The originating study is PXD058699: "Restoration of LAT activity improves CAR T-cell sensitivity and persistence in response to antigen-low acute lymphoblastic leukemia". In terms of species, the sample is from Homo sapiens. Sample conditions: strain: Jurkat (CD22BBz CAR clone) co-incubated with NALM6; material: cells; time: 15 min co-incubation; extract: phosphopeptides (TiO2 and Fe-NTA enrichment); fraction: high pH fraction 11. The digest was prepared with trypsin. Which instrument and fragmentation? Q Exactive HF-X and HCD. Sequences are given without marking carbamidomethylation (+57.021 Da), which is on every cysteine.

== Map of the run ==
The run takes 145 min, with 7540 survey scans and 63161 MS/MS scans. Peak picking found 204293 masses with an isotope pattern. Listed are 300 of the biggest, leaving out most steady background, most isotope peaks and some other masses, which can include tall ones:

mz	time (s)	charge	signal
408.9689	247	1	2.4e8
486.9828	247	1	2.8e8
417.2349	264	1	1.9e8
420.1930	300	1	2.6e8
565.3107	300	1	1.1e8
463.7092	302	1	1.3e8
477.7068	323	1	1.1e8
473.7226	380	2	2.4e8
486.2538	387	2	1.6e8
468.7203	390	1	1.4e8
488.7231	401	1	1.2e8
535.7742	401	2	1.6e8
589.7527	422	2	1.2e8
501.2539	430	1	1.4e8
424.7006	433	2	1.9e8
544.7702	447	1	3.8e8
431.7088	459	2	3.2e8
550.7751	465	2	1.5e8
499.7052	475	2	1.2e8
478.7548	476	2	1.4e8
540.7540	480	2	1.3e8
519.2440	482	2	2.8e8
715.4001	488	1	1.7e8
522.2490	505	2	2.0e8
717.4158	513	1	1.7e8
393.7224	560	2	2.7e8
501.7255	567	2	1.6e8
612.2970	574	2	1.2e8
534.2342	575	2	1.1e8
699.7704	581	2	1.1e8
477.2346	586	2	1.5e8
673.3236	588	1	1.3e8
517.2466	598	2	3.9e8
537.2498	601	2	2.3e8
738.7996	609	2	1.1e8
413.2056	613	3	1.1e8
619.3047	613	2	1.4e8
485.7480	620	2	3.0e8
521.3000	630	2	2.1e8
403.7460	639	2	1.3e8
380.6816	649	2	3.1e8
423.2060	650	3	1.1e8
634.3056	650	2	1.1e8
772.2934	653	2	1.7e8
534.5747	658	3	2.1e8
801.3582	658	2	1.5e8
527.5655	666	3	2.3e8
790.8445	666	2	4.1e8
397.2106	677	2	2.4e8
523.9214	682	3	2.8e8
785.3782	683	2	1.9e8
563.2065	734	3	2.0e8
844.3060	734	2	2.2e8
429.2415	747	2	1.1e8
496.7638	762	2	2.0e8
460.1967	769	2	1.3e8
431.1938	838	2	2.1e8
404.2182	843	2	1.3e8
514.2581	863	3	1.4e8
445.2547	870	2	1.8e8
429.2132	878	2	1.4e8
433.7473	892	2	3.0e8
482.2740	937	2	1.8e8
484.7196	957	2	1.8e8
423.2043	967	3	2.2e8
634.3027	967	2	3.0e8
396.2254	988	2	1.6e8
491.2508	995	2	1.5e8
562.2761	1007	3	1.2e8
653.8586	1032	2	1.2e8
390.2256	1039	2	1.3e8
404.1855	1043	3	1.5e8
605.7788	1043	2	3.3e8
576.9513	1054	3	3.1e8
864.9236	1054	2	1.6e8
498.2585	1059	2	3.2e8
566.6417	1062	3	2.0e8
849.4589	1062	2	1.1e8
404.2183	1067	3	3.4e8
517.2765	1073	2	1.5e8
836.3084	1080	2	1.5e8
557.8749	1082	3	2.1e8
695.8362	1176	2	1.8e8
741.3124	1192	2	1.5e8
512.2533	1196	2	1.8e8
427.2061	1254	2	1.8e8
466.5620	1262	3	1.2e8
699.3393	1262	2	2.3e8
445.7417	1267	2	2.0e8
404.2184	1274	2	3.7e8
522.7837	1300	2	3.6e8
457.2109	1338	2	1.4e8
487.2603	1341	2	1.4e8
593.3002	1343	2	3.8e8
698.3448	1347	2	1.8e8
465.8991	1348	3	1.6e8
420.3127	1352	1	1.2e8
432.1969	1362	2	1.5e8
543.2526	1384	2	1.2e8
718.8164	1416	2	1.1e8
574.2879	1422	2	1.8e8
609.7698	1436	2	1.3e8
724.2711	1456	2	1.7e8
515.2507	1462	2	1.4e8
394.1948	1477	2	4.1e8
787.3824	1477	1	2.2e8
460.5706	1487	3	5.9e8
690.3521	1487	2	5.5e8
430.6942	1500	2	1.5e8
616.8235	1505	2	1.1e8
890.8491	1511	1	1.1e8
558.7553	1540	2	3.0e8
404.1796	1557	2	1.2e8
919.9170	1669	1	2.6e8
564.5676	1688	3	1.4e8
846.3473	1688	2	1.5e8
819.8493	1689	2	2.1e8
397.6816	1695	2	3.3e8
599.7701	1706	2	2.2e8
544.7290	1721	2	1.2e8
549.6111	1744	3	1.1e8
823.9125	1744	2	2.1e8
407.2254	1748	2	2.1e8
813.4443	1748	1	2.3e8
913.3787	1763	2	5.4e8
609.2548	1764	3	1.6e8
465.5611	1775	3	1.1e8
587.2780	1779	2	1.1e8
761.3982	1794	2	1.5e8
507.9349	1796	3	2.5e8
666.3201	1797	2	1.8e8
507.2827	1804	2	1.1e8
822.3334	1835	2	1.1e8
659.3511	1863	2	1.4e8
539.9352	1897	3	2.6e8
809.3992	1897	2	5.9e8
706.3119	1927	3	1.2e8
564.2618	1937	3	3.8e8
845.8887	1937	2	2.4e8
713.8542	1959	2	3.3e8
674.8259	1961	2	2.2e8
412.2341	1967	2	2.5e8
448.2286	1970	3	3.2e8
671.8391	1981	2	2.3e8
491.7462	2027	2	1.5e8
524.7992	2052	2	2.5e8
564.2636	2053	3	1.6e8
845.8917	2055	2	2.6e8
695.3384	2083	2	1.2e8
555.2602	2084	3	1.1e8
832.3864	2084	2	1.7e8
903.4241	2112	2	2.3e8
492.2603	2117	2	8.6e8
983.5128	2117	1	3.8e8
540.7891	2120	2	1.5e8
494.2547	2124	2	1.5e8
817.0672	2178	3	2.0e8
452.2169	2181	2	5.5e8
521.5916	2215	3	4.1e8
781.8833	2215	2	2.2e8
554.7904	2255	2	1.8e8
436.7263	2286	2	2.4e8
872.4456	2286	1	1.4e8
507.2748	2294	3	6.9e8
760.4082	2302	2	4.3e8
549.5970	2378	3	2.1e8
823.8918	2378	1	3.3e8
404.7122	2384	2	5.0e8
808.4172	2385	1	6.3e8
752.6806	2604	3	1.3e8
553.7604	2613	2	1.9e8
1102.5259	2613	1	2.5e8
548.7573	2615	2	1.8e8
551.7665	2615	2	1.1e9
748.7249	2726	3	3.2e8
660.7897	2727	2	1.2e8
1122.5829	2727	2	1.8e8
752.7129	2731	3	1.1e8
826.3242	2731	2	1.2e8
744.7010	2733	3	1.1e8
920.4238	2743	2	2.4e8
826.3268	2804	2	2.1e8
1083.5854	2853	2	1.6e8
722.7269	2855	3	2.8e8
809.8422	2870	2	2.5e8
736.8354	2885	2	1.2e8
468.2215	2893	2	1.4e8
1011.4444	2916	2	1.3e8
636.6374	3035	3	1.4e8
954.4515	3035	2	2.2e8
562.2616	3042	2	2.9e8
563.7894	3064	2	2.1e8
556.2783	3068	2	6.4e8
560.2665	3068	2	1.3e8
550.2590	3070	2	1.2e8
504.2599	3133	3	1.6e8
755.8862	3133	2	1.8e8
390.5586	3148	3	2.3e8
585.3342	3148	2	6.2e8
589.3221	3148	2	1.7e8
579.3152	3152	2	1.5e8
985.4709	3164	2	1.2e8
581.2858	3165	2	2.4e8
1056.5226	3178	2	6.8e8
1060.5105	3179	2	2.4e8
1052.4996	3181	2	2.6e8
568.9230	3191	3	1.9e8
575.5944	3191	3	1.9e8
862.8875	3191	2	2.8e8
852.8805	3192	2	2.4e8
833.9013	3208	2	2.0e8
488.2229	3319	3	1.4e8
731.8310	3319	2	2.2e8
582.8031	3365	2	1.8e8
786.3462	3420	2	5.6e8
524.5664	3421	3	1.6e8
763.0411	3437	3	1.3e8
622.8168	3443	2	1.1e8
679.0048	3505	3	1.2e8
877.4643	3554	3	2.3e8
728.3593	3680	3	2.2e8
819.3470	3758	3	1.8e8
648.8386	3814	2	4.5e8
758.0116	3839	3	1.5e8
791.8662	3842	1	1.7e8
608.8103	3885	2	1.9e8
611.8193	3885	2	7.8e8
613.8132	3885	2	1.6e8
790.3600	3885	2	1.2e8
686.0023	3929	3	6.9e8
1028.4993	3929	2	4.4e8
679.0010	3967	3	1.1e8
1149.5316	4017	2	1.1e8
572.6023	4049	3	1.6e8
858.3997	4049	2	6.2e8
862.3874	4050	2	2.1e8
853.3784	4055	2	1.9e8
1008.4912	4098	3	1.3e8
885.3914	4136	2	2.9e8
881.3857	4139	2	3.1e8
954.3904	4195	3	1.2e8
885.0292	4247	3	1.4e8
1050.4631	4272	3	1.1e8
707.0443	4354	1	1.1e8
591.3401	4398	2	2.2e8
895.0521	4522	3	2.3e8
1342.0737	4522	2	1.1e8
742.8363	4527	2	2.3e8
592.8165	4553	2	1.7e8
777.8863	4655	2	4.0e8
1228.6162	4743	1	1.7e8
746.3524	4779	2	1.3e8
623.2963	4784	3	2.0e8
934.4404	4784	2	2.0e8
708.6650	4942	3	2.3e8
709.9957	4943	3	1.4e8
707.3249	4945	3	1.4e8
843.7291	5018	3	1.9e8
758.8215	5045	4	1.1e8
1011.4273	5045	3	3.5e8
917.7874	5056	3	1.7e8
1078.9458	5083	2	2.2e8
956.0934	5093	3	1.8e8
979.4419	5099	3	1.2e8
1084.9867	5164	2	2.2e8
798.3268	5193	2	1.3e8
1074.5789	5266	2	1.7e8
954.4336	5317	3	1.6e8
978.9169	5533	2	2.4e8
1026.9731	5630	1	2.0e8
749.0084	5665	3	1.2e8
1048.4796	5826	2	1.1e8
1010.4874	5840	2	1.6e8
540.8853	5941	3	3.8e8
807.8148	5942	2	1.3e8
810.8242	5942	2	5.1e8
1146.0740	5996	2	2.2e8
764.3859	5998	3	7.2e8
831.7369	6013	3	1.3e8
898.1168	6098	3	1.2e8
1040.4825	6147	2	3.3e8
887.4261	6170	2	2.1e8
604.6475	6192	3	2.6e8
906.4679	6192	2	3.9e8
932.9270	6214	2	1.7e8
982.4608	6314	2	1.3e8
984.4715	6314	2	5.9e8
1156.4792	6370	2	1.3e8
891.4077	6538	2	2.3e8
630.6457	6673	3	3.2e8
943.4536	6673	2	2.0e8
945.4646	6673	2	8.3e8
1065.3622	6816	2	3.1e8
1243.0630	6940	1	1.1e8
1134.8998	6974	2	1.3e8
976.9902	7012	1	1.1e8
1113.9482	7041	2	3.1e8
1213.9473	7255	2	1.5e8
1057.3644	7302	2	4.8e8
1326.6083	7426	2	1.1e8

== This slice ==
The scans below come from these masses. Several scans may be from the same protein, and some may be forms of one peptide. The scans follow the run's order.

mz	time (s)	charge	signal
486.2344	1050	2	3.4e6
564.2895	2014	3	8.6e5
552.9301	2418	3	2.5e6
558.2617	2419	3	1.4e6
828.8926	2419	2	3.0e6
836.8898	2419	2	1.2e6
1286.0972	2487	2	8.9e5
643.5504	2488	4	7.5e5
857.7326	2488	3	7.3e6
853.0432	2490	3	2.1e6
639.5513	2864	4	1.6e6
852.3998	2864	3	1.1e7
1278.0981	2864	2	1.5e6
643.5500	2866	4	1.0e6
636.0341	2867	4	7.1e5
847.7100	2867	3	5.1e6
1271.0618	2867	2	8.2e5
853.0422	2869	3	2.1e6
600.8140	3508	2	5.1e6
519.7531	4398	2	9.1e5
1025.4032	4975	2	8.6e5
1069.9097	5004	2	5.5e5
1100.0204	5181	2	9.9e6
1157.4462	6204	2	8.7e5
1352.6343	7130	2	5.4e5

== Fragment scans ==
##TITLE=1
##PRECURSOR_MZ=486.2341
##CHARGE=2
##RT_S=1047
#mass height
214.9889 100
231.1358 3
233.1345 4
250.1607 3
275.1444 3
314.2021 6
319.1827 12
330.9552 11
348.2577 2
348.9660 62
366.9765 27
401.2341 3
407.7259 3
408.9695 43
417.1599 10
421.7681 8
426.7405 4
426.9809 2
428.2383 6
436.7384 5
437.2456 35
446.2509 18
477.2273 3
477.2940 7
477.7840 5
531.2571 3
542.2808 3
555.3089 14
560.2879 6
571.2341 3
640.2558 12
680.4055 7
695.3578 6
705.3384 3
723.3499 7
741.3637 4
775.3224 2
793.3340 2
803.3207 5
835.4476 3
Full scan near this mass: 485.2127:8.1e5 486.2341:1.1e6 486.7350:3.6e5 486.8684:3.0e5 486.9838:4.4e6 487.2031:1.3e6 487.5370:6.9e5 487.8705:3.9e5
Shortlist:
- SR[Label:13C(6)]S[Phospho]PGSYK[Label:2H(4)] (0.99)
From: Corepressor interacting with RBPJ 1 (CIR1, Q86X95)
Ion assignments: y2 at 314.2021, y3 at 401.2341, y5 at 555.3089, b2 at 250.1607, b3 at 417.1599, b5 at 571.2341, b2-NH3 at 233.1345, b3-H3PO4 at 319.1827, b6-H3PO4 at 560.2879, b6-H2O at 640.2558, b7-H3PO4 at 723.3499, b7-H2O at 803.3207, p-H3PO4²⁺ at 437.2456, p-H2O²⁺ at 477.2273

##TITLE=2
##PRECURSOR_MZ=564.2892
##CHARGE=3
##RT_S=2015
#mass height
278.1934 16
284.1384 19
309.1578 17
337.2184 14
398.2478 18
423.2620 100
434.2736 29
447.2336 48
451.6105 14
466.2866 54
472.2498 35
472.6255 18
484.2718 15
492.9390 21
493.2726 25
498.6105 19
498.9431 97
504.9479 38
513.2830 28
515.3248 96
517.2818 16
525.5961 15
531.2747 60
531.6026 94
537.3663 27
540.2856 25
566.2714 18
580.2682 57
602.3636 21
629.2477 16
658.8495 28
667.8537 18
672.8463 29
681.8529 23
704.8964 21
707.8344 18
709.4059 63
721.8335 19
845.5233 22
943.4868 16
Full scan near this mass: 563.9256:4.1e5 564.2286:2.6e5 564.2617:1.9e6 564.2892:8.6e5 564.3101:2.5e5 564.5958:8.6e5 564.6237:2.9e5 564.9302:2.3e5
Shortlist:
- SPSVS[Phospho]PSK[Label:2H(4)]QPVSTSSK[Label:2H(4)] (0.30)
- SPS[Phospho]VSPSK[Label:2H(4)]QPVSTSSK[Label:2H(4)] (0.15)
- SPSVSPS[Phospho]K[Label:2H(4)]QPVSTSSK[Label:2H(4)] (0.05)
From: Syndetin (VPS50, Q96JG6), if the peptide is right
Ion assignments for the leading candidate: y5 at 513.2830, y7 at 709.4059, y14-H3PO4²⁺ at 704.8964

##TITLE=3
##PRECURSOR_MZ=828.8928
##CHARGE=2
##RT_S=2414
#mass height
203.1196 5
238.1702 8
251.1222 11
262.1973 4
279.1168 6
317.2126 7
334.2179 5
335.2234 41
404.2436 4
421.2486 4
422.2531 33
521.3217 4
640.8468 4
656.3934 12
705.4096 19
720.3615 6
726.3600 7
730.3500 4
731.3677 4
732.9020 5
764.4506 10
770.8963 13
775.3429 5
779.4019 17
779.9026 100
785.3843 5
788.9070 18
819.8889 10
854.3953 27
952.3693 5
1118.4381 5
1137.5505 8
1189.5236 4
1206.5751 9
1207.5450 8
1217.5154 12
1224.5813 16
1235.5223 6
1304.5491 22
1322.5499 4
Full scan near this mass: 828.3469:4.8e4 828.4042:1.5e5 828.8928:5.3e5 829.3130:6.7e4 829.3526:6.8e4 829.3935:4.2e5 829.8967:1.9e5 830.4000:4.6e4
Shortlist:
- FMEQSR[Label:13C(6)]S[Phospho]PSVSPSK[Label:2H(4)] (0.90)
- FMEQS[Phospho]R[Label:13C(6)]SPSVSPSK[Label:2H(4)] (0.05)
From: Syndetin (VPS50, Q96JG6)
Ion assignments for the leading candidate: y2 at 238.1702, y3 at 335.2234, y4 at 422.2531, y5 at 521.3217, y7 at 705.4096, b2 at 279.1168, b7 at 952.3693, b10 at 1235.5223, b11 at 1322.5499, y3-H2O at 317.2126, y4-H2O at 404.2436, y12-H3PO4²⁺ at 640.8468, b7-H3PO4 at 854.3953, b9-H2O at 1118.4381, b10-H3PO4 at 1137.5505, b10-H2O at 1217.5154, b11-H3PO4 at 1224.5813, b11-H2O at 1304.5491, a2 at 251.1222, p-H3PO4²⁺ at 779.9026, p-H2O²⁺ at 819.8889

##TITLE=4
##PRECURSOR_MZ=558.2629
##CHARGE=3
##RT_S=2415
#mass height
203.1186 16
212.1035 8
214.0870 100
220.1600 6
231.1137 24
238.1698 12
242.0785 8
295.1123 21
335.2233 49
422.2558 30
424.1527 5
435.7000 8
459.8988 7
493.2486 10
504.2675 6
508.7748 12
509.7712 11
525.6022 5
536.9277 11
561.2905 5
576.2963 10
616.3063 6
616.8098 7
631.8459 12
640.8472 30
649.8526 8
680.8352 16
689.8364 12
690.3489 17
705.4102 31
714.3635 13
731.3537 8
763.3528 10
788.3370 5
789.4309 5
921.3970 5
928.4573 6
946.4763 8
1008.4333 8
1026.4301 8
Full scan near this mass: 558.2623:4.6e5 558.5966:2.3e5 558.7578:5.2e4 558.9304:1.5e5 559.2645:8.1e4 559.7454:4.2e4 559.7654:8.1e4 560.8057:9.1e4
Relative to scan 3, this peptide measures about 16.00 Da heavier. The peaks in common include that scan's y2, y3, y4 and y7. Moved by the same mass: scan 3's b2 to 295.1123.
Shortlist:
- FM[Oxidation]EQSR[Label:13C(6)]S[Phospho]PSVSPSK[Label:2H(4)] (0.80)
- FM[Oxidation]EQS[Phospho]R[Label:13C(6)]SPSVSPSK[Label:2H(4)] (0.20)
From: Syndetin (VPS50, Q96JG6)
Ion assignments for the leading candidate: y2 at 238.1698, y3 at 335.2233, y4 at 422.2558, y7 at 705.4102, y10²⁺ at 561.2905, y12²⁺ at 689.8364, y13²⁺ at 763.3528, b2 at 295.1123, b3 at 424.1527, y2-H2O at 220.1600, y4-NH3²⁺ at 203.1186, y11-H2O²⁺ at 616.3063, y12-H3PO4²⁺ at 640.8472, y12-H2O²⁺ at 680.8352, y13-H3PO4²⁺ at 714.3635, y13-CH4SO²⁺ at 731.3537, b2-CH4SO at 231.1137, b7-H3PO4²⁺ at 435.7000, p-H3PO4³⁺ at 525.6022, p-CH4SO³⁺ at 536.9277, y11-H2O²⁺ M+1 at 616.8098

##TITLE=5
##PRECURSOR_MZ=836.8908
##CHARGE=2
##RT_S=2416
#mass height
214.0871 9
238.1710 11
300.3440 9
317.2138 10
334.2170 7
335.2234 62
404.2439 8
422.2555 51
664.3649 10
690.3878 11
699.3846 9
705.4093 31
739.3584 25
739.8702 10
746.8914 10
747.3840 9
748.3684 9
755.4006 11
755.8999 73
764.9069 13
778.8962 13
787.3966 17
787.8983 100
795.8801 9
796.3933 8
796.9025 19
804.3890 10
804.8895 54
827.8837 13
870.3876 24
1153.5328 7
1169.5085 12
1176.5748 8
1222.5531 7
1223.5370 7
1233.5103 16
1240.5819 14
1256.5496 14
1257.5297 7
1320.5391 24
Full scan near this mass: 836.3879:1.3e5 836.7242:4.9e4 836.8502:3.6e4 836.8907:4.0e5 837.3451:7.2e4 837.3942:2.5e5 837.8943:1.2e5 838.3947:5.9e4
Against scan 3, the neutral mass is about 16.00 Da heavier. Recurring here: that scan's y2, y3, y4 and y7.
Shortlist:
- FM[Oxidation]EQSR[Label:13C(6)]S[Phospho]PSVSPSK[Label:2H(4)] (0.70)
- FM[Oxidation]EQS[Phospho]R[Label:13C(6)]SPSVSPSK[Label:2H(4)] (0.15)
From: Syndetin (VPS50, Q96JG6), if the peptide is right
Ion assignments for the leading candidate: y2 at 238.1710, y3 at 335.2234, y4 at 422.2555, y7 at 705.4093, y3-H2O at 317.2138, y4-H2O at 404.2439, b7-H3PO4 at 870.3876, b10-H3PO4 at 1153.5328, b10-H2O at 1233.5103, b11-H3PO4 at 1240.5819, b11-H2O at 1320.5391, p-H3PO4²⁺ at 787.8983, p-CH4SO²⁺ at 804.8895, p-H2O²⁺ at 827.8837

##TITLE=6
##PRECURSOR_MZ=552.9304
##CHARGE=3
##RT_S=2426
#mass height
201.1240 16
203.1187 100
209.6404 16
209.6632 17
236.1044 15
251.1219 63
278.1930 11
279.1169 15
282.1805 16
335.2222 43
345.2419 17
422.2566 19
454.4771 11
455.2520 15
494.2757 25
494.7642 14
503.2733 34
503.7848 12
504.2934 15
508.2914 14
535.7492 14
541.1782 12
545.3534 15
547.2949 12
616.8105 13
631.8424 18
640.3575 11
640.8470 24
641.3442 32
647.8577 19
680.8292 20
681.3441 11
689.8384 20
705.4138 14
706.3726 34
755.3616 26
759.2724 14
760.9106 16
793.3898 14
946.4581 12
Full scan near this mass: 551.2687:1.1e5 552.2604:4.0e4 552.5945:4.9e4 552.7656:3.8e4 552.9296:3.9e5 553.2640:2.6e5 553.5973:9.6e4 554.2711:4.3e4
The same neutral mass as scan 3, at another charge and at about the same time. Recurring here: that scan's b2, y3, y4 and y7.
Shortlist:
- FMEQSR[Label:13C(6)]S[Phospho]PSVSPSK[Label:2H(4)] (0.60)
- FMEQS[Phospho]R[Label:13C(6)]SPSVSPSK[Label:2H(4)] (0.15)
From: Syndetin (VPS50, Q96JG6), if the peptide is right
Ion assignments for the leading candidate: y3 at 335.2222, y4 at 422.2566, y7 at 705.4138, y12²⁺ at 689.8384, y13²⁺ at 755.3616, b2 at 279.1169, y4-NH3²⁺ at 203.1187, y5-NH3 at 504.2934, y11-NH3²⁺ at 616.8105, y12-H3PO4²⁺ at 640.8470, y12-H2O²⁺ at 680.8292, y13-H3PO4²⁺ at 706.3726, a2 at 251.1219, y12-H3PO4²⁺ M+1 at 641.3442

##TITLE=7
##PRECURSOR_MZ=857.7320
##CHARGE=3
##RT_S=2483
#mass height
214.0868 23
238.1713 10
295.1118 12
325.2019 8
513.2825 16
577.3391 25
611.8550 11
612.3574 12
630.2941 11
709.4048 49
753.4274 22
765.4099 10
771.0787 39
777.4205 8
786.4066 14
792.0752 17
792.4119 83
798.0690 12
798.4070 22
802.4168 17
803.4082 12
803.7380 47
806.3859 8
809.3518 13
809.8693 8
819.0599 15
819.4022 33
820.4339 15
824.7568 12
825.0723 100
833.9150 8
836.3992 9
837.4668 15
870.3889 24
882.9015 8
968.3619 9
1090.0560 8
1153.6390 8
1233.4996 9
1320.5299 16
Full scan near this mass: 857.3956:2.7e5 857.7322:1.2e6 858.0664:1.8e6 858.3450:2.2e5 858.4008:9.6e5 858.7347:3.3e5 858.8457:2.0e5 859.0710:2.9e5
Shortlist:
- FM[Oxidation]EQSR[Label:13C(6)]S[Phospho]PSVS[Phospho]PSK[Label:2H(4)]QPVSTSSK[Label:2H(4)] (0.55)
- FM[Oxidation]EQSR[Label:13C(6)]S[Phospho]PS[Phospho]VSPSK[Label:2H(4)]QPVSTSSK[Label:2H(4)] (0.20)
- FM[Oxidation]EQS[Phospho]R[Label:13C(6)]SPSVS[Phospho]PSK[Label:2H(4)]QPVSTSSK[Label:2H(4)] (0.10)
From: Syndetin (VPS50, Q96JG6)
Ion assignments for the leading candidate: y2 at 238.1713, y3 at 325.2019, y5 at 513.2825, y6 at 612.3574, y7 at 709.4048, y8 at 837.4668, y11²⁺ at 577.3391, y15²⁺ at 802.4168, b2 at 295.1118, b7 at 968.3619, y8-NH3 at 820.4339, y12-H3PO4²⁺ at 611.8550, y15-H3PO4²⁺ at 753.4274, y20-H3PO4²⁺ at 1090.0560, b7-H3PO4 at 870.3889, b10-H2O at 1233.4996, b11-H3PO4 at 1320.5299, b15-H3PO4²⁺ at 882.9015, p-H3PO4³⁺ at 825.0723, p-CH4SO³⁺ at 836.3992

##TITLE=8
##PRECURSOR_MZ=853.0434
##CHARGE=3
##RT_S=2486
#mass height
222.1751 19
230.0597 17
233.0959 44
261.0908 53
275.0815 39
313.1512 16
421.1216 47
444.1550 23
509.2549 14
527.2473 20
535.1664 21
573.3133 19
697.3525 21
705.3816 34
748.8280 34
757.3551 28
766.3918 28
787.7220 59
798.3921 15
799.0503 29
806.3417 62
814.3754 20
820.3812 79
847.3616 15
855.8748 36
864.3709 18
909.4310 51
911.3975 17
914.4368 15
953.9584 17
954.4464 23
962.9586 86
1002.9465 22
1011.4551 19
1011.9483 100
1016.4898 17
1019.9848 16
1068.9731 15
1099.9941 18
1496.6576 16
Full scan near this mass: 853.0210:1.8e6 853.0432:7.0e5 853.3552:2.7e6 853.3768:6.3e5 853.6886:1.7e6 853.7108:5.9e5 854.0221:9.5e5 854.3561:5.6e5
Shortlist:
- FM[Oxidation]EQSRS[Phospho]PSVS[Phospho]PSKQPVSTSSK (0.35)
- FM[Oxidation]EQS[Phospho]RSPSVS[Phospho]PSKQPVSTSSK (0.10)
- FM[Oxidation]EQSRS[Phospho]PS[Phospho]VSPSKQPVSTSSK (0.10)
From: Syndetin (VPS50, Q96JG6), if the peptide is right
Ion assignments for the leading candidate: y5 at 509.2549, y7 at 705.3816, y11²⁺ at 573.3133, y15²⁺ at 798.3921, y13-H2O²⁺ at 697.3525, y18-H3PO4²⁺ at 954.4464, b7-H3PO4 at 864.3709, p-H3PO4³⁺ at 820.3812, p-NH3³⁺ at 847.3616

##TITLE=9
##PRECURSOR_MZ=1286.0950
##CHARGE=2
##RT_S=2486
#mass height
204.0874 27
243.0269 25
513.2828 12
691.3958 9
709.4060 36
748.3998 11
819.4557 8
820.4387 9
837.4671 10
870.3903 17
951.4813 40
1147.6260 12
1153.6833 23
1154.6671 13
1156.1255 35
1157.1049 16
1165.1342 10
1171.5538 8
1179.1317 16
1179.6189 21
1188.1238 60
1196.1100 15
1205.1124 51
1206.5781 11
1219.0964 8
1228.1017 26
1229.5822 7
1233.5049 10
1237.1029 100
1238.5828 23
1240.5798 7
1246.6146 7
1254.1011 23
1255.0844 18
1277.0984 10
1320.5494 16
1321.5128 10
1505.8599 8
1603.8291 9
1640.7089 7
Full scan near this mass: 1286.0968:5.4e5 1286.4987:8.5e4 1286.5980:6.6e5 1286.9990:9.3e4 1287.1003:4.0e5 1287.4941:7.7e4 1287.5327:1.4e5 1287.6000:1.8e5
Shortlist:
- FM[Oxidation]EQSR[Label:13C(6)]S[Phospho]PSVS[Phospho]PSK[Label:2H(4)]QPVSTSSK[Label:2H(4)] (0.30)
- FM[Oxidation]EQSR[Label:13C(6)]S[Phospho]PS[Phospho]VSPSK[Label:2H(4)]QPVSTSSK[Label:2H(4)] (0.20)
From: Syndetin (VPS50, Q96JG6), if the peptide is right
Ion assignments for the leading candidate: y5 at 513.2828, y7 at 709.4060, y8 at 837.4671, y11 at 1153.6833, y15 at 1603.8291, y7-H2O at 691.3958, y8-H2O at 819.4557, y8-NH3 at 820.4387, y15-H3PO4 at 1505.8599, b7-H3PO4 at 870.3903, b10-H2O at 1233.5049, b11-H3PO4 at 1320.5494, p-H3PO4²⁺ at 1237.1029, p-CH4SO²⁺ at 1254.1011, p-H2O²⁺ at 1277.0984

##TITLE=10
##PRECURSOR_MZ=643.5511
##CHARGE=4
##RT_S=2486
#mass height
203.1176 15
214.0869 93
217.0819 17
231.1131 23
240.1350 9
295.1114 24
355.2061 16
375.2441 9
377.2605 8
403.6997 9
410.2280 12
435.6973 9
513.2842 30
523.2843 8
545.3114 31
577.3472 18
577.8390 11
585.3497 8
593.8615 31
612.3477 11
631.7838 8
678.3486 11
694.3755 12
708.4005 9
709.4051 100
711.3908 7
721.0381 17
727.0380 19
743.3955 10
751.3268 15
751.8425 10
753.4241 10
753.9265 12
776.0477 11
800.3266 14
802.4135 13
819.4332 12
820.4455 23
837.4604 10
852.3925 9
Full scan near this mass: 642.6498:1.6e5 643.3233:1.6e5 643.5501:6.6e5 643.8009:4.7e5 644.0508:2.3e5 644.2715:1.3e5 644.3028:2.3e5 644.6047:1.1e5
Shortlist:
- FM[Oxidation]EQSR[Label:13C(6)]S[Phospho]PSVS[Phospho]PSK[Label:2H(4)]QPVSTSSK[Label:2H(4)] (0.50)
- FM[Oxidation]EQSR[Label:13C(6)]S[Phospho]PS[Phospho]VSPSK[Label:2H(4)]QPVSTSSK[Label:2H(4)] (0.15)
- FM[Oxidation]EQS[Phospho]R[Label:13C(6)]SPSVS[Phospho]PSK[Label:2H(4)]QPVSTSSK[Label:2H(4)] (0.15)
From: Syndetin (VPS50, Q96JG6), if the peptide is right
Ion assignments for the leading candidate: y5 at 513.2842, y6 at 612.3477, y7 at 709.4051, y7²⁺ at 355.2061, y8 at 837.4604, y15²⁺ at 802.4135, b2 at 295.1114, y8-NH3 at 820.4455, y8-H2O²⁺ at 410.2280, y15-H3PO4²⁺ at 753.4241, b2-CH4SO at 231.1131, b7-H3PO4²⁺ at 435.6973, y15-H3PO4²⁺ M+1 at 753.9265

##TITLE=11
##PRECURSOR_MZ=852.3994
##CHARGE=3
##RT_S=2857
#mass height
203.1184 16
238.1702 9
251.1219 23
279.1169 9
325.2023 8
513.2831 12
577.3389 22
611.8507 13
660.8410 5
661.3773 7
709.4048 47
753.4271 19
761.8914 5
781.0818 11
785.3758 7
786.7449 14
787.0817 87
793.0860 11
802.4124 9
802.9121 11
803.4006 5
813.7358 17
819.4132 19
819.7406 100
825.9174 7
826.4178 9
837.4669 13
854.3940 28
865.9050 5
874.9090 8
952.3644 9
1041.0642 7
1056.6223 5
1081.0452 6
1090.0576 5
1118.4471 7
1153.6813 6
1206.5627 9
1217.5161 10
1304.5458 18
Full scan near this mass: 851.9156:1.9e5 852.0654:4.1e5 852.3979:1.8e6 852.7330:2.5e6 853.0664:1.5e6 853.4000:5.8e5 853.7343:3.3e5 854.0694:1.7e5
Compared with scan 3, the neutral mass is about 898.41 Da heavier. The peaks in common include scan 3's b2, b7 and y2.
Shortlist:
- FMEQSR[Label:13C(6)]S[Phospho]PSVS[Phospho]PSK[Label:2H(4)]QPVSTSSK[Label:2H(4)] (0.85)
- FMEQSR[Label:13C(6)]S[Phospho]PS[Phospho]VSPSK[Label:2H(4)]QPVSTSSK[Label:2H(4)] (0.05)
From: Syndetin (VPS50, Q96JG6)
Ion assignments for the leading candidate: y2 at 238.1702, y3 at 325.2023, y5 at 513.2831, y7 at 709.4048, y8 at 837.4669, y10 at 1056.6223, y11 at 1153.6813, y11²⁺ at 577.3389, y12²⁺ at 660.8410, y15²⁺ at 802.4124, b2 at 279.1169, b6 at 785.3758, b7 at 952.3644, y12-H3PO4²⁺ at 611.8507, y13-H3PO4²⁺ at 661.3773, y15-H3PO4²⁺ at 753.4271, y20-H3PO4²⁺ at 1090.0576, b7-H3PO4 at 854.3940, b9-H2O at 1118.4471, b10-H2O at 1217.5161, b11-H3PO4 at 1304.5458, b15-H3PO4²⁺ at 874.9090, a2 at 251.1219, p-H3PO4³⁺ at 819.7406, y15²⁺ M+1 at 802.9121

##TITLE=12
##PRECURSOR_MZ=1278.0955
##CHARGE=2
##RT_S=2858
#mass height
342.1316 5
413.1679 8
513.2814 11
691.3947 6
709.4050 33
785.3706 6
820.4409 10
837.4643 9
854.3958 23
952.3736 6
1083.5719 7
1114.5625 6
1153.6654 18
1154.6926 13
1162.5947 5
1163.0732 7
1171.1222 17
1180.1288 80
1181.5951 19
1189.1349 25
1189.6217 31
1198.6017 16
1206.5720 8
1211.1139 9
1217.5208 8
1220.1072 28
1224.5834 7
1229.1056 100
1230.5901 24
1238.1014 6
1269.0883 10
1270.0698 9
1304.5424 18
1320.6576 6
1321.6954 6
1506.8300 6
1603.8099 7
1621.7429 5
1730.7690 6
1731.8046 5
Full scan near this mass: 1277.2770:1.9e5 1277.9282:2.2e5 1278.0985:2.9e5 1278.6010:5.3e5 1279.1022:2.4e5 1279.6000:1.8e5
Same neutral mass as scan 11, at another charge and at about the same time. Shared peaks include scan 11's b6, b7, y5, y7, y8 and y11.
Shortlist:
- FMEQSR[Label:13C(6)]S[Phospho]PSVS[Phospho]PSK[Label:2H(4)]QPVSTSSK[Label:2H(4)] (0.75)
- FMEQSR[Label:13C(6)]S[Phospho]PS[Phospho]VSPSK[Label:2H(4)]QPVSTSSK[Label:2H(4)] (0.10)
From: Syndetin (VPS50, Q96JG6)
Ion assignments for the leading candidate: y5 at 513.2814, y7 at 709.4050, y8 at 837.4643, y11 at 1153.6654, y12 at 1320.6576, y15 at 1603.8099, b6 at 785.3706, b7 at 952.3736, y7-H2O at 691.3947, y8-NH3 at 820.4409, b7-H3PO4 at 854.3958, b10-H2O at 1217.5208, b11-H3PO4 at 1304.5424, p-H3PO4²⁺ at 1229.1056, p-H2O²⁺ at 1269.0883

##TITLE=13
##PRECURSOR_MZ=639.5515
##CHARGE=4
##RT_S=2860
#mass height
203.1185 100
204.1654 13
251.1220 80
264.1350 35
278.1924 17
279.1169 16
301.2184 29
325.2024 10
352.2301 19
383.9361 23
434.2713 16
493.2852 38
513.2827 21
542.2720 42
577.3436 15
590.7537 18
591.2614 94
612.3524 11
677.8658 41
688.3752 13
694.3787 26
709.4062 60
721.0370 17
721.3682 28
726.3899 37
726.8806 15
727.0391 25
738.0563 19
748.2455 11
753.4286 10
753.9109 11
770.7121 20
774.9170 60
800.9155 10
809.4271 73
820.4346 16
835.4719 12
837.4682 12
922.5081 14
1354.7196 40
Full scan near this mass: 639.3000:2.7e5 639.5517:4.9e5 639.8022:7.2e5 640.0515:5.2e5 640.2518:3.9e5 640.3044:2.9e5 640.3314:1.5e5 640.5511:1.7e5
Shortlist:
- FMEQSR[Label:13C(6)]S[Phospho]PSVS[Phospho]PSK[Label:2H(4)]QPVSTSSK[Label:2H(4)] (0.45)
- FMEQSR[Label:13C(6)]S[Phospho]PS[Phospho]VSPSK[Label:2H(4)]QPVSTSSK[Label:2H(4)] (0.15)
- FMEQS[Phospho]R[Label:13C(6)]SPSVS[Phospho]PSK[Label:2H(4)]QPVSTSSK[Label:2H(4)] (0.10)
From: Syndetin (VPS50, Q96JG6), if the peptide is right
Ion assignments for the leading candidate: y3 at 325.2024, y5 at 513.2827, y6 at 612.3524, y7 at 709.4062, y8 at 837.4682, y11²⁺ at 577.3436, b2 at 279.1169, y8-NH3 at 820.4346, y15-H3PO4²⁺ at 753.4286, a2 at 251.1220

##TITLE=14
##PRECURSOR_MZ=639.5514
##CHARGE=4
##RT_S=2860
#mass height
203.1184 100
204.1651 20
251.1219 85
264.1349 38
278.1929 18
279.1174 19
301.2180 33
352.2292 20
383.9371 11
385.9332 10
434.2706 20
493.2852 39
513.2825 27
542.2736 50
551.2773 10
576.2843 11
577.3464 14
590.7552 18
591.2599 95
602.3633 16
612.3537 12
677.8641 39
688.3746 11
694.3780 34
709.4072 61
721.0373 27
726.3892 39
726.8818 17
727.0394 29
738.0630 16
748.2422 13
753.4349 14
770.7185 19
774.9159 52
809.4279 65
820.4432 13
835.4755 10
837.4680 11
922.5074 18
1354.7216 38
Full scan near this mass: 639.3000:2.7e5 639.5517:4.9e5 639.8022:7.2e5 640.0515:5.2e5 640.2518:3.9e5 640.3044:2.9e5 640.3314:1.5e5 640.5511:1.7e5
Shortlist:
- FMEQSR[Label:13C(6)]S[Phospho]PSVS[Phospho]PSK[Label:2H(4)]QPVSTSSK[Label:2H(4)] (0.40)
- FMEQSR[Label:13C(6)]S[Phospho]PS[Phospho]VSPSK[Label:2H(4)]QPVSTSSK[Label:2H(4)] (0.15)
- FMEQS[Phospho]R[Label:13C(6)]SPSVS[Phospho]PSK[Label:2H(4)]QPVSTSSK[Label:2H(4)] (0.10)
- FMEQSR[Label:13C(6)]SPS[Phospho]VS[Phospho]PSK[Label:2H(4)]QPVSTSSK[Label:2H(4)] (0.05)
From: Syndetin (VPS50, Q96JG6), if the peptide is right
Ion assignments for the leading candidate: y5 at 513.2825, y6 at 612.3537, y7 at 709.4072, y8 at 837.4680, y11²⁺ at 577.3464, b2 at 279.1174, y8-NH3 at 820.4432, y15-H3PO4²⁺ at 753.4349, a2 at 251.1219

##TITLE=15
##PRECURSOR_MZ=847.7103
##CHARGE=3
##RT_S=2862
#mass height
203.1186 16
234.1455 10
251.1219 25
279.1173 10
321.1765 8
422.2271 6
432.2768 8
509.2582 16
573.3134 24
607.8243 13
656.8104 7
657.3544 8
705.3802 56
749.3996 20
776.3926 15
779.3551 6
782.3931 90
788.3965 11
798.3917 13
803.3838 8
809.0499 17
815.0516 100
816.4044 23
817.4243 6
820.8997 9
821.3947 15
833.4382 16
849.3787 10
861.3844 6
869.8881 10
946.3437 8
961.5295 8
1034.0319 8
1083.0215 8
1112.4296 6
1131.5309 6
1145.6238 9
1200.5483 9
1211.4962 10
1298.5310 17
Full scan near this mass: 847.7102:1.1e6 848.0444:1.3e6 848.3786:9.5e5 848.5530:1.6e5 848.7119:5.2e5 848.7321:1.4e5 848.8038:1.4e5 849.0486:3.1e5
Shortlist:
- FMEQSRS[Phospho]PSVS[Phospho]PSKQPVSTSSK (0.90)
From: Syndetin (VPS50, Q96JG6)
Ion assignments: y2 at 234.1455, y3 at 321.1765, y4 at 422.2271, y5 at 509.2582, y7 at 705.3802, y8 at 833.4382, y9 at 961.5295, y11 at 1145.6238, y11²⁺ at 573.3134, y12²⁺ at 656.8104, y15²⁺ at 798.3917, b2 at 279.1173, b6 at 779.3551, b7 at 946.3437, y8-NH3 at 816.4044, y12-H3PO4²⁺ at 607.8243, y13-H3PO4²⁺ at 657.3544, y15-H3PO4²⁺ at 749.3996, y20-H3PO4²⁺ at 1083.0215, b9-H2O at 1112.4296, b10-H3PO4 at 1131.5309, b10-H2O at 1211.4962, b11-H3PO4 at 1298.5310, b15-H3PO4²⁺ at 869.8881, a2 at 251.1219, p-H3PO4³⁺ at 815.0516

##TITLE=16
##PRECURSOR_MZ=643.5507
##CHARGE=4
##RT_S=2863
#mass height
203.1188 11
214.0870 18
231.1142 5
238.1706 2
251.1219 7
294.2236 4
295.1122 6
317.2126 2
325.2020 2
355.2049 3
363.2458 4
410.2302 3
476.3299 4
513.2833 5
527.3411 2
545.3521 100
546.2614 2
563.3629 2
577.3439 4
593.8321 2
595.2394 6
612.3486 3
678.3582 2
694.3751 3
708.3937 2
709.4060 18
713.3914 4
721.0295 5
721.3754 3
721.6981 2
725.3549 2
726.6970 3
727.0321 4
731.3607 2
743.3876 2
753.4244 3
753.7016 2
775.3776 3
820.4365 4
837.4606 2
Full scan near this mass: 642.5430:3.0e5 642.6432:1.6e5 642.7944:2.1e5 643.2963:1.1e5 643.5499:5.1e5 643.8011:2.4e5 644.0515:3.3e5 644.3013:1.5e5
Against scan 11, the neutral mass is about 16.00 Da heavier. The peaks in common include scan 11's y2, y3, y5, y7, y8 and y11²⁺. Shifted by that mass: that scan's b2 to 295.1122.
Shortlist:
- FM[Oxidation]EQSR[Label:13C(6)]S[Phospho]PSVS[Phospho]PSK[Label:2H(4)]QPVSTSSK[Label:2H(4)] (0.50)
- FM[Oxidation]EQS[Phospho]R[Label:13C(6)]SPSVS[Phospho]PSK[Label:2H(4)]QPVSTSSK[Label:2H(4)] (0.10)
- FM[Oxidation]EQSR[Label:13C(6)]S[Phospho]PS[Phospho]VSPSK[Label:2H(4)]QPVSTSSK[Label:2H(4)] (0.10)
- FM[Oxidation]EQSR[Label:13C(6)]SPS[Phospho]VS[Phospho]PSK[Label:2H(4)]QPVSTSSK[Label:2H(4)] (0.05)
From: Syndetin (VPS50, Q96JG6), if the peptide is right
Ion assignments for the leading candidate: y2 at 238.1706, y3 at 325.2020, y5 at 513.2833, y6 at 612.3486, y7 at 709.4060, y7²⁺ at 355.2049, y8 at 837.4606, y11²⁺ at 577.3439, b2 at 295.1122, y8-NH3 at 820.4365, y8-H2O²⁺ at 410.2302, y15-H3PO4²⁺ at 753.4244, b2-CH4SO at 231.1142, int(PSK[Label:2H(4)]) at 317.2126

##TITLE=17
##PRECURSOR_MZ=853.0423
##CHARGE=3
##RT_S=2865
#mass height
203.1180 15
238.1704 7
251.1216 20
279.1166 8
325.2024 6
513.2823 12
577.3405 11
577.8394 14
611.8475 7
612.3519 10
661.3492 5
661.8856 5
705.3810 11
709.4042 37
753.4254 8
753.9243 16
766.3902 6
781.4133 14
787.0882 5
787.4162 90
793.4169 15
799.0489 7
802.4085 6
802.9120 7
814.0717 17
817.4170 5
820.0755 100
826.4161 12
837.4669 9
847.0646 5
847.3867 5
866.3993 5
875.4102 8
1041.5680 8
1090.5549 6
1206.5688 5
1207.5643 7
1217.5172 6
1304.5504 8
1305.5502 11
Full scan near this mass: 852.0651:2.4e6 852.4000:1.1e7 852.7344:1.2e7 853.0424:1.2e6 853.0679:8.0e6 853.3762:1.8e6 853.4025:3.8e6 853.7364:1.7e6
Shortlist: not identified

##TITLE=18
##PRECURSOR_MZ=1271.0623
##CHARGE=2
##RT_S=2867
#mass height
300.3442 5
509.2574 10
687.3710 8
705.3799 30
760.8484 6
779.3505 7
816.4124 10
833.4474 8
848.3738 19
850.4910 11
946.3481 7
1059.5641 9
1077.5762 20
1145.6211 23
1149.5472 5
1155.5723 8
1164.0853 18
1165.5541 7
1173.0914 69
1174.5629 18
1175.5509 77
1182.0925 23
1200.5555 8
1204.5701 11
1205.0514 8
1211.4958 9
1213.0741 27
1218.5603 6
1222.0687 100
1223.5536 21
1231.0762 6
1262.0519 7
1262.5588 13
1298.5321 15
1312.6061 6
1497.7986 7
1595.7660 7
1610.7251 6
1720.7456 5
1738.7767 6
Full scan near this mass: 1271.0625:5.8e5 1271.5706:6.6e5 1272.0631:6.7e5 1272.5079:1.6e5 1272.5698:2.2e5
The same neutral mass as scan 15, at another charge and at about the same time. The peaks in common include scan 15's b6, b7, y5, y7, y8 and y11.
Shortlist:
- FMEQSRS[Phospho]PSVS[Phospho]PSKQPVSTSSK (0.70)
- FMEQSRS[Phospho]PS[Phospho]VSPSKQPVSTSSK (0.15)
From: Syndetin (VPS50, Q96JG6)
Ion assignments for the leading candidate: y5 at 509.2574, y7 at 705.3799, y8 at 833.4474, y11 at 1145.6211, y12 at 1312.6061, y15 at 1595.7660, b6 at 779.3505, b7 at 946.3481, y7-H2O at 687.3710, y8-NH3 at 816.4124, y15-H3PO4 at 1497.7986, b7-H3PO4 at 848.3738, b10-H2O at 1211.4958, b11-H3PO4 at 1298.5321, b14-H3PO4 at 1610.7251, b15-H3PO4 at 1738.7767, p-H3PO4²⁺ at 1222.0687, p-H2O²⁺ at 1262.0519, p-NH3²⁺ at 1262.5588

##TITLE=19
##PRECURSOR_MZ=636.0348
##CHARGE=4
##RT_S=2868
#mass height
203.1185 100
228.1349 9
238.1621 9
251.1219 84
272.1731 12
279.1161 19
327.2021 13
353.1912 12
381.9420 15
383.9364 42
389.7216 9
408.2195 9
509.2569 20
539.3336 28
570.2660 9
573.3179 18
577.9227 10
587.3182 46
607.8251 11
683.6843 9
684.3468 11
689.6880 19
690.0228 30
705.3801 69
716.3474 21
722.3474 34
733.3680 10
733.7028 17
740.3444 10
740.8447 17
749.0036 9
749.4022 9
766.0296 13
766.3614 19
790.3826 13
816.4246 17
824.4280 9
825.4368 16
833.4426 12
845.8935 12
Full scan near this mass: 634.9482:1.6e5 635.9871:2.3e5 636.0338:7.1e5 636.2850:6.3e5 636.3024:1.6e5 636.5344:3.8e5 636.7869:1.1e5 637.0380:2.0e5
The same neutral mass as scan 15, in a different charge state and at about the same time. The peaks in common include that scan's b2, y5, y7, y8 and y11²⁺.
Shortlist:
- FMEQSRS[Phospho]PSVS[Phospho]PSKQPVSTSSK (0.55)
- FMEQS[Phospho]RSPSVS[Phospho]PSKQPVSTSSK (0.15)
- FMEQSRSPS[Phospho]VS[Phospho]PSKQPVSTSSK (0.05)
From: Syndetin (VPS50, Q96JG6), if the peptide is right
Ion assignments for the leading candidate: y5 at 509.2569, y7 at 705.3801, y7²⁺ at 353.1912, y8 at 833.4426, y11²⁺ at 573.3179, b2 at 279.1161, y8-NH3 at 816.4246, y8-H2O²⁺ at 408.2195, y12-H3PO4²⁺ at 607.8251, y14-H2O²⁺ at 740.8447, y15-H3PO4²⁺ at 749.4022, a2 at 251.1219

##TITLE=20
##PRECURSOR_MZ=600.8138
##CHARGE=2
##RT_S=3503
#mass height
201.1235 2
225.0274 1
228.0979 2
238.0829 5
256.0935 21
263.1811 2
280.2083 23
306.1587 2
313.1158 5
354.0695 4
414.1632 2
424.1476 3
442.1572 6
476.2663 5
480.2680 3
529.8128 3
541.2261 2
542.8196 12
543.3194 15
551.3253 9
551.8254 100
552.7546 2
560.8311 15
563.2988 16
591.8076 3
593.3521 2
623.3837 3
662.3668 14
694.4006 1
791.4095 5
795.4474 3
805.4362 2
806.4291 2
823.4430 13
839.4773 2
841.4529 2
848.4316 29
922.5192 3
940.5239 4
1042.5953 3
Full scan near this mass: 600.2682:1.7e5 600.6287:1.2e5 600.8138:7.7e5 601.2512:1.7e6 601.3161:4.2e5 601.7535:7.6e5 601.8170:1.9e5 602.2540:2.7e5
Shortlist:
- R[Label:13C(6)]TFS[Phospho]LTEVR[Label:13C(6)] (0.90)
- R[Label:13C(6)]T[Phospho]FSLTEVR[Label:13C(6)] (0.10)
From: Chromosome-associated kinesin KIF4A (KIF4A, O95239)
Ion assignments for the leading candidate: y2 at 280.2083, y5 at 623.3837, y2-NH3 at 263.1811, y7-H3PO4 at 839.4773, y8-H3PO4 at 940.5239, b4-H3PO4 at 480.2680, b5-H3PO4 at 593.3521, b6-H3PO4 at 694.4006, b7-H3PO4 at 823.4430, b8-H3PO4 at 922.5192, p-H3PO4²⁺ at 551.8254, p-H2O²⁺ at 591.8076

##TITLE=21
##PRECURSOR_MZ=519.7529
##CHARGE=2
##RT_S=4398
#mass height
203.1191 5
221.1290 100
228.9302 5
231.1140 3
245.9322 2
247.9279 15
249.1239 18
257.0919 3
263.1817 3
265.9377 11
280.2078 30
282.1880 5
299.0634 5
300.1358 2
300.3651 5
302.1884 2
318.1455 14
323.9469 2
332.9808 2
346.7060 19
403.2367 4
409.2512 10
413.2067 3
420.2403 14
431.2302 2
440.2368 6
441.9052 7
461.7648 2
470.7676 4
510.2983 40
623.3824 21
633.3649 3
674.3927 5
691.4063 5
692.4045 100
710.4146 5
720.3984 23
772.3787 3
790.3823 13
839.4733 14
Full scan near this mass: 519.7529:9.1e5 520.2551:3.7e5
Shortlist:
- TFS[Phospho]LTEVR[Label:13C(6)] (0.99)
From: Chromosome-associated kinesin KIF4A (KIF4A, O95239)
Ion assignments: y2 at 280.2078, y3 at 409.2512, y4 at 510.2983, y5 at 623.3824, y6 at 790.3823, b2 at 249.1239, y2-NH3 at 263.1817, y6-H3PO4 at 692.4045, y6-H3PO4²⁺ at 346.7060, y7-H3PO4 at 839.4733, y7-H3PO4²⁺ at 420.2403, b2-H2O at 231.1140, b3-H3PO4 at 318.1455, b4-H3PO4 at 431.2302, a2 at 221.1290, p-H3PO4²⁺ at 470.7676

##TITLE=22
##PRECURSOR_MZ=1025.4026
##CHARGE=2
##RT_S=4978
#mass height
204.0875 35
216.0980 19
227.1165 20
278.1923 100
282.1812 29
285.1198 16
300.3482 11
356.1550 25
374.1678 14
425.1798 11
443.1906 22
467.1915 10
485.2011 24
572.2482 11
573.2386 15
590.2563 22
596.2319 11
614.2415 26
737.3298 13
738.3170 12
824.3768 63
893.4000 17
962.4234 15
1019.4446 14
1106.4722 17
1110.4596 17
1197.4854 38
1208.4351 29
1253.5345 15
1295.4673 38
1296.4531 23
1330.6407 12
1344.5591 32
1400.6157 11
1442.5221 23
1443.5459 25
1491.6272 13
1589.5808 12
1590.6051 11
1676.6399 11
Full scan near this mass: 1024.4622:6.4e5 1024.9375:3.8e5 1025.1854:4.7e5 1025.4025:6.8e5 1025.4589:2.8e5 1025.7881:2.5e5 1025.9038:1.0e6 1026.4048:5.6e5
Shortlist:
- ASNTSFFSGCS[Phospho]PIEEEAH (0.99)
From: Chromosome-associated kinesin KIF4A (KIF4A, O95239) (or a close relative)
Ion assignments: y2 at 227.1165, y3 at 356.1550, y4 at 485.2011, y5 at 614.2415, y7 at 824.3768, y10 at 1208.4351, y11 at 1295.4673, y12 at 1442.5221, y13 at 1589.5808, y14 at 1676.6399, b4 at 374.1678, y4-H2O at 467.1915, y5-H2O at 596.2319, y8-H3PO4 at 893.4000, y10-H3PO4 at 1110.4596, y11-H3PO4 at 1197.4854, y12-H3PO4 at 1344.5591, y13-H3PO4 at 1491.6272, b5-H2O at 443.1906, b6-H2O at 590.2563, b7-H2O at 737.3298, b7-NH3 at 738.3170, int(NT) at 216.0980

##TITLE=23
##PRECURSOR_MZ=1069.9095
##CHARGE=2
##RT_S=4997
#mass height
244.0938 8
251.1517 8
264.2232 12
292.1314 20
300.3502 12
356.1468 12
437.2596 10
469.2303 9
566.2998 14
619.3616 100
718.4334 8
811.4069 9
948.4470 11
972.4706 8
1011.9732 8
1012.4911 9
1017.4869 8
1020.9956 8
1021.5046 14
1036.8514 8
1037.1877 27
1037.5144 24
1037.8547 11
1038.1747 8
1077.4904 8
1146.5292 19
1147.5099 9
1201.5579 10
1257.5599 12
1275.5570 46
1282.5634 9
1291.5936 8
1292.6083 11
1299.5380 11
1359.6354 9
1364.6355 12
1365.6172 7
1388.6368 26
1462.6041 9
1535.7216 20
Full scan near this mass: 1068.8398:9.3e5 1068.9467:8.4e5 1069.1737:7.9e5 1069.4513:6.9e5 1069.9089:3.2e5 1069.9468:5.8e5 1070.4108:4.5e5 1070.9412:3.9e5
Shortlist:
- SAYQEYDS[Phospho]DS[Phospho]DVPEELK[Label:2H(4)] (0.70)
- SAYQEY[Phospho]DSDS[Phospho]DVPEELK[Label:2H(4)] (0.05)
From: Syndetin (VPS50, Q96JG6), if the peptide is right
Ion assignments for the leading candidate: y2 at 264.2232, y5 at 619.3616, y6 at 718.4334, y9-H3PO4 at 1017.4869, y11-H3PO4 at 1299.5380, y12-H3PO4 at 1462.6041, int(PEE) at 356.1468, int(PEEL) at 469.2303

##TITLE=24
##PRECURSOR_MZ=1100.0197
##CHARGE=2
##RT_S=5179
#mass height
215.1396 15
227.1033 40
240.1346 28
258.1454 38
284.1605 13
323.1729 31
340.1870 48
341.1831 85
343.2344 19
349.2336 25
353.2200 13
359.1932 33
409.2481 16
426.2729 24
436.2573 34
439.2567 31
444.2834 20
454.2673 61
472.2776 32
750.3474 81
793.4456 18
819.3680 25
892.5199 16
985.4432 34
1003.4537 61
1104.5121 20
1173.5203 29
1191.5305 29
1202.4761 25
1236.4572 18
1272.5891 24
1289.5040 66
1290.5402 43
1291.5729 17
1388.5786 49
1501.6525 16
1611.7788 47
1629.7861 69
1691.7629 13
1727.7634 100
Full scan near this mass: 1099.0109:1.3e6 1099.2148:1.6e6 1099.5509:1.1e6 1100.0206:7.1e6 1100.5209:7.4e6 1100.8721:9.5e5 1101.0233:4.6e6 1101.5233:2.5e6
Shortlist:
- LGSLTPEIVSTPSS[Phospho]PEEEDK[Label:2H(4)] (0.80)
- LGSLTPEIVSTPS[Phospho]SPEEEDK[Label:2H(4)] (0.10)
From: UBX domain-containing protein 2B (UBXN2B, Q14CS0)
Ion assignments for the leading candidate: y6 at 750.3474, y10 at 1202.4761, y11 at 1289.5040, y12 at 1388.5786, y13 at 1501.6525, y15 at 1727.7634, b3 at 258.1454, b5 at 472.2776, y7-H3PO4 at 819.3680, y9-H3PO4 at 1003.4537, y11-H3PO4 at 1191.5305, y15-H3PO4 at 1629.7861, b3-H2O at 240.1346, b4-H2O at 353.2200, b5-H2O at 454.2673, b8-H2O at 793.4456, b9-H2O at 892.5199, a5 at 444.2834, int(LT) at 215.1396, int(PE) at 227.1033, int(PEI) at 340.1870, int(GSLT) at 359.1932, int(PEIV) at 439.2567

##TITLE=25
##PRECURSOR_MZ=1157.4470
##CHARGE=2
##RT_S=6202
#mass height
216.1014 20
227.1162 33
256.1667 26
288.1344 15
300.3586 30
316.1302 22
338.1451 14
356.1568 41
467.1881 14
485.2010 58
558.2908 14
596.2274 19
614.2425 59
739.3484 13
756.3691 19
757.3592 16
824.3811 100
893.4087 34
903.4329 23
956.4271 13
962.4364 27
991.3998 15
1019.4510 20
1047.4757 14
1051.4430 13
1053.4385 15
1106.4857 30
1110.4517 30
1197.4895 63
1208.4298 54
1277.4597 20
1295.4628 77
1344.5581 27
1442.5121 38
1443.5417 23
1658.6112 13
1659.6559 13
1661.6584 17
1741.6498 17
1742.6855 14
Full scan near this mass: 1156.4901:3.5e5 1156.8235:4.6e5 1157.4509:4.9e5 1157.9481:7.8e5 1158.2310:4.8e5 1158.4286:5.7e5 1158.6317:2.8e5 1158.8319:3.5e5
Compared with scan 22, the neutral mass is about 264.09 Da heavier. Shared peaks include scan 22's y2, y3, y4, y5, y7, y10 and y11.
Shortlist:
- ALASNTS[Phospho]FFSGCS[Phospho]PIEEEAH (0.90)
From: Chromosome-associated kinesin KIF4A (KIF4A, O95239) (or a close relative)
Ion assignments: y2 at 227.1162, y3 at 356.1568, y4 at 485.2010, y5 at 614.2425, y7 at 824.3811, y10 at 1208.4298, y11 at 1295.4628, b3 at 256.1667, b6 at 558.2908, y3-H2O at 338.1451, y4-H2O at 467.1881, y5-H2O at 596.2274, y8-H3PO4 at 893.4087, y9-H3PO4 at 1053.4385, y10-H3PO4 at 1110.4517, y11-H3PO4 at 1197.4895, y11-H2O at 1277.4597, y12-H3PO4 at 1344.5581, y14-H3PO4 at 1658.6112

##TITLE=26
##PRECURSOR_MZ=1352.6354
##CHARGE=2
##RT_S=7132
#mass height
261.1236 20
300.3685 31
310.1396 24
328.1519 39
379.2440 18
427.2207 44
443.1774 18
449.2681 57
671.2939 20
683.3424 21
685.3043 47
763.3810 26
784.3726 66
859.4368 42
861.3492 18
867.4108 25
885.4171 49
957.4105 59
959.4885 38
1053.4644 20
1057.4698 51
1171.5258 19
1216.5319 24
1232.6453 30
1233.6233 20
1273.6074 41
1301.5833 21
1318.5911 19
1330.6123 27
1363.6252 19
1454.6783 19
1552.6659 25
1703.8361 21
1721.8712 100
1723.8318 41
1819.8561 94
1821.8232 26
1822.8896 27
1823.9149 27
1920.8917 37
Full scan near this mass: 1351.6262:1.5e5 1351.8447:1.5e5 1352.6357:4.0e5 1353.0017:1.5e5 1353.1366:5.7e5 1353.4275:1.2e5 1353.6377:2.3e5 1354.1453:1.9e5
Shortlist:
- LEDPTEVTPGLSFFNPVCAT[Phospho]PNSK[Label:2H(4)] (0.90)
From: Chromosome-associated kinesin KIF4A (KIF4A, O95239) (or a close relative)
Ion assignments: y4 at 449.2681, y7 at 861.3492, y9 at 1057.4698, y10 at 1171.5258, y11 at 1318.5911, y13 at 1552.6659, y16 at 1819.8561, y17 at 1920.8917, b6 at 685.3043, b7 at 784.3726, b8 at 885.4171, y7-H3PO4 at 763.3810, y9-H3PO4 at 959.4885, y13-H3PO4 at 1454.6783, y16-H3PO4 at 1721.8712, y17-H3PO4 at 1822.8896, b8-H2O at 867.4108, int(PTE-H2O) at 310.1396, int(PTE) at 328.1519, int(PTEV) at 427.2207, int(EDPT) at 443.1774

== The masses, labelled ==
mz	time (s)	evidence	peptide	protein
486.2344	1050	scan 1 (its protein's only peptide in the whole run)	SR[Label:13C(6)]S[Phospho]PGSYK[Label:2H(4)]	CIR1 (rests on one peptide)
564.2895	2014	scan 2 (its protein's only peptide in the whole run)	SPSVS[Phospho]PSK[Label:2H(4)]QPVSTSSK[Label:2H(4)] (only a guess)	VPS50, if the peptide is right (rests on one peptide)
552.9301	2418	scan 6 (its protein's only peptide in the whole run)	FMEQSR[Label:13C(6)]S[Phospho]PSVSPSK[Label:2H(4)] (uncertain)	VPS50, if the peptide is right (rests on one peptide)
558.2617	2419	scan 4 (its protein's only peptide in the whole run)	FM[Oxidation]EQSR[Label:13C(6)]S[Phospho]PSVSPSK[Label:2H(4)] (site uncertain)	VPS50 (rests on one peptide)
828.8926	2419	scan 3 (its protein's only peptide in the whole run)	FMEQSR[Label:13C(6)]S[Phospho]PSVSPSK[Label:2H(4)] (site uncertain)	VPS50 (rests on one peptide)
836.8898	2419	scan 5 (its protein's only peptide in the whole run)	FM[Oxidation]EQSR[Label:13C(6)]S[Phospho]PSVSPSK[Label:2H(4)] (uncertain)	VPS50, if the peptide is right (rests on one peptide)
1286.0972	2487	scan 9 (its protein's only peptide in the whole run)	FM[Oxidation]EQSR[Label:13C(6)]S[Phospho]PSVS[Phospho]PSK[Label:2H(4)]QPVSTSSK[Label:2H(4)] (only a guess)	VPS50, if the peptide is right (rests on one peptide)
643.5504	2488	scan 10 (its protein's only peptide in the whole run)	FM[Oxidation]EQSR[Label:13C(6)]S[Phospho]PSVS[Phospho]PSK[Label:2H(4)]QPVSTSSK[Label:2H(4)] (uncertain)	VPS50, if the peptide is right (rests on one peptide)
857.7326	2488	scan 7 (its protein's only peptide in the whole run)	FM[Oxidation]EQSR[Label:13C(6)]S[Phospho]PSVS[Phospho]PSK[Label:2H(4)]QPVSTSSK[Label:2H(4)] (site uncertain)	VPS50 (rests on one peptide)
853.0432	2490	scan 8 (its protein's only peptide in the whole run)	FM[Oxidation]EQSRS[Phospho]PSVS[Phospho]PSKQPVSTSSK (only a guess)	VPS50, if the peptide is right (rests on one peptide)
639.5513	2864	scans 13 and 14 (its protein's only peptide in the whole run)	FMEQSR[Label:13C(6)]S[Phospho]PSVS[Phospho]PSK[Label:2H(4)]QPVSTSSK[Label:2H(4)] (only a guess)	VPS50, if the peptide is right (rests on one peptide)
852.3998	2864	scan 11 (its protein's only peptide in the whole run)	FMEQSR[Label:13C(6)]S[Phospho]PSVS[Phospho]PSK[Label:2H(4)]QPVSTSSK[Label:2H(4)] (site uncertain)	VPS50 (rests on one peptide)
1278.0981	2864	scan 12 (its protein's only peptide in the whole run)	FMEQSR[Label:13C(6)]S[Phospho]PSVS[Phospho]PSK[Label:2H(4)]QPVSTSSK[Label:2H(4)] (site uncertain)	VPS50 (rests on one peptide)
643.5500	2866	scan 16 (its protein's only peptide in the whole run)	FM[Oxidation]EQSR[Label:13C(6)]S[Phospho]PSVS[Phospho]PSK[Label:2H(4)]QPVSTSSK[Label:2H(4)] (uncertain)	VPS50, if the peptide is right (rests on one peptide)
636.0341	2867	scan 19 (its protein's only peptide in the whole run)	FMEQSRS[Phospho]PSVS[Phospho]PSKQPVSTSSK (uncertain)	VPS50, if the peptide is right (rests on one peptide)
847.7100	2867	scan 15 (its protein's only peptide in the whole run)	FMEQSRS[Phospho]PSVS[Phospho]PSKQPVSTSSK	VPS50 (rests on one peptide)
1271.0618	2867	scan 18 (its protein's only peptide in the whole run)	FMEQSRS[Phospho]PSVS[Phospho]PSKQPVSTSSK (site uncertain)	VPS50 (rests on one peptide)
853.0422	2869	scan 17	unassigned	-
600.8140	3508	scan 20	R[Label:13C(6)]TFS[Phospho]LTEVR[Label:13C(6)] (site uncertain)	KIF4A
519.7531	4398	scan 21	TFS[Phospho]LTEVR[Label:13C(6)]	KIF4A
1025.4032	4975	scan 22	ASNTSFFSGCS[Phospho]PIEEEAH	KIF4A (or a close relative)
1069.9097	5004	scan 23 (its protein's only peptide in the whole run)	SAYQEYDS[Phospho]DS[Phospho]DVPEELK[Label:2H(4)] (uncertain)	VPS50, if the peptide is right (rests on one peptide)
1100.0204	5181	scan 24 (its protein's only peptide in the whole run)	LGSLTPEIVSTPSS[Phospho]PEEEDK[Label:2H(4)] (site uncertain)	UBXN2B (rests on one peptide)
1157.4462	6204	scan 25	ALASNTS[Phospho]FFSGCS[Phospho]PIEEEAH	KIF4A (or a close relative)
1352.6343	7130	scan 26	LEDPTEVTPGLSFFNPVCAT[Phospho]PNSK[Label:2H(4)]	KIF4A (or a close relative)

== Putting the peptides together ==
- Scans 3, 4, 7, 11, 12, 15 and 18: 2 peptides of Syndetin (VPS50, Q96JG6). These scans cover residues 488-509 of its 964 residues. Scans 2, 5, 6, 8, 9, 10, 13, 14, 16, 19 and 23 may belong here too.
- Scans 20, 21, 22, 25 and 26: 5 peptides of Chromosome-associated kinesin KIF4A (KIF4A, O95239). These scans cover residues 798-806, 1142-1165 and 1213-1232 of its 1232 residues. 3 of the peptides could also come from a close relative.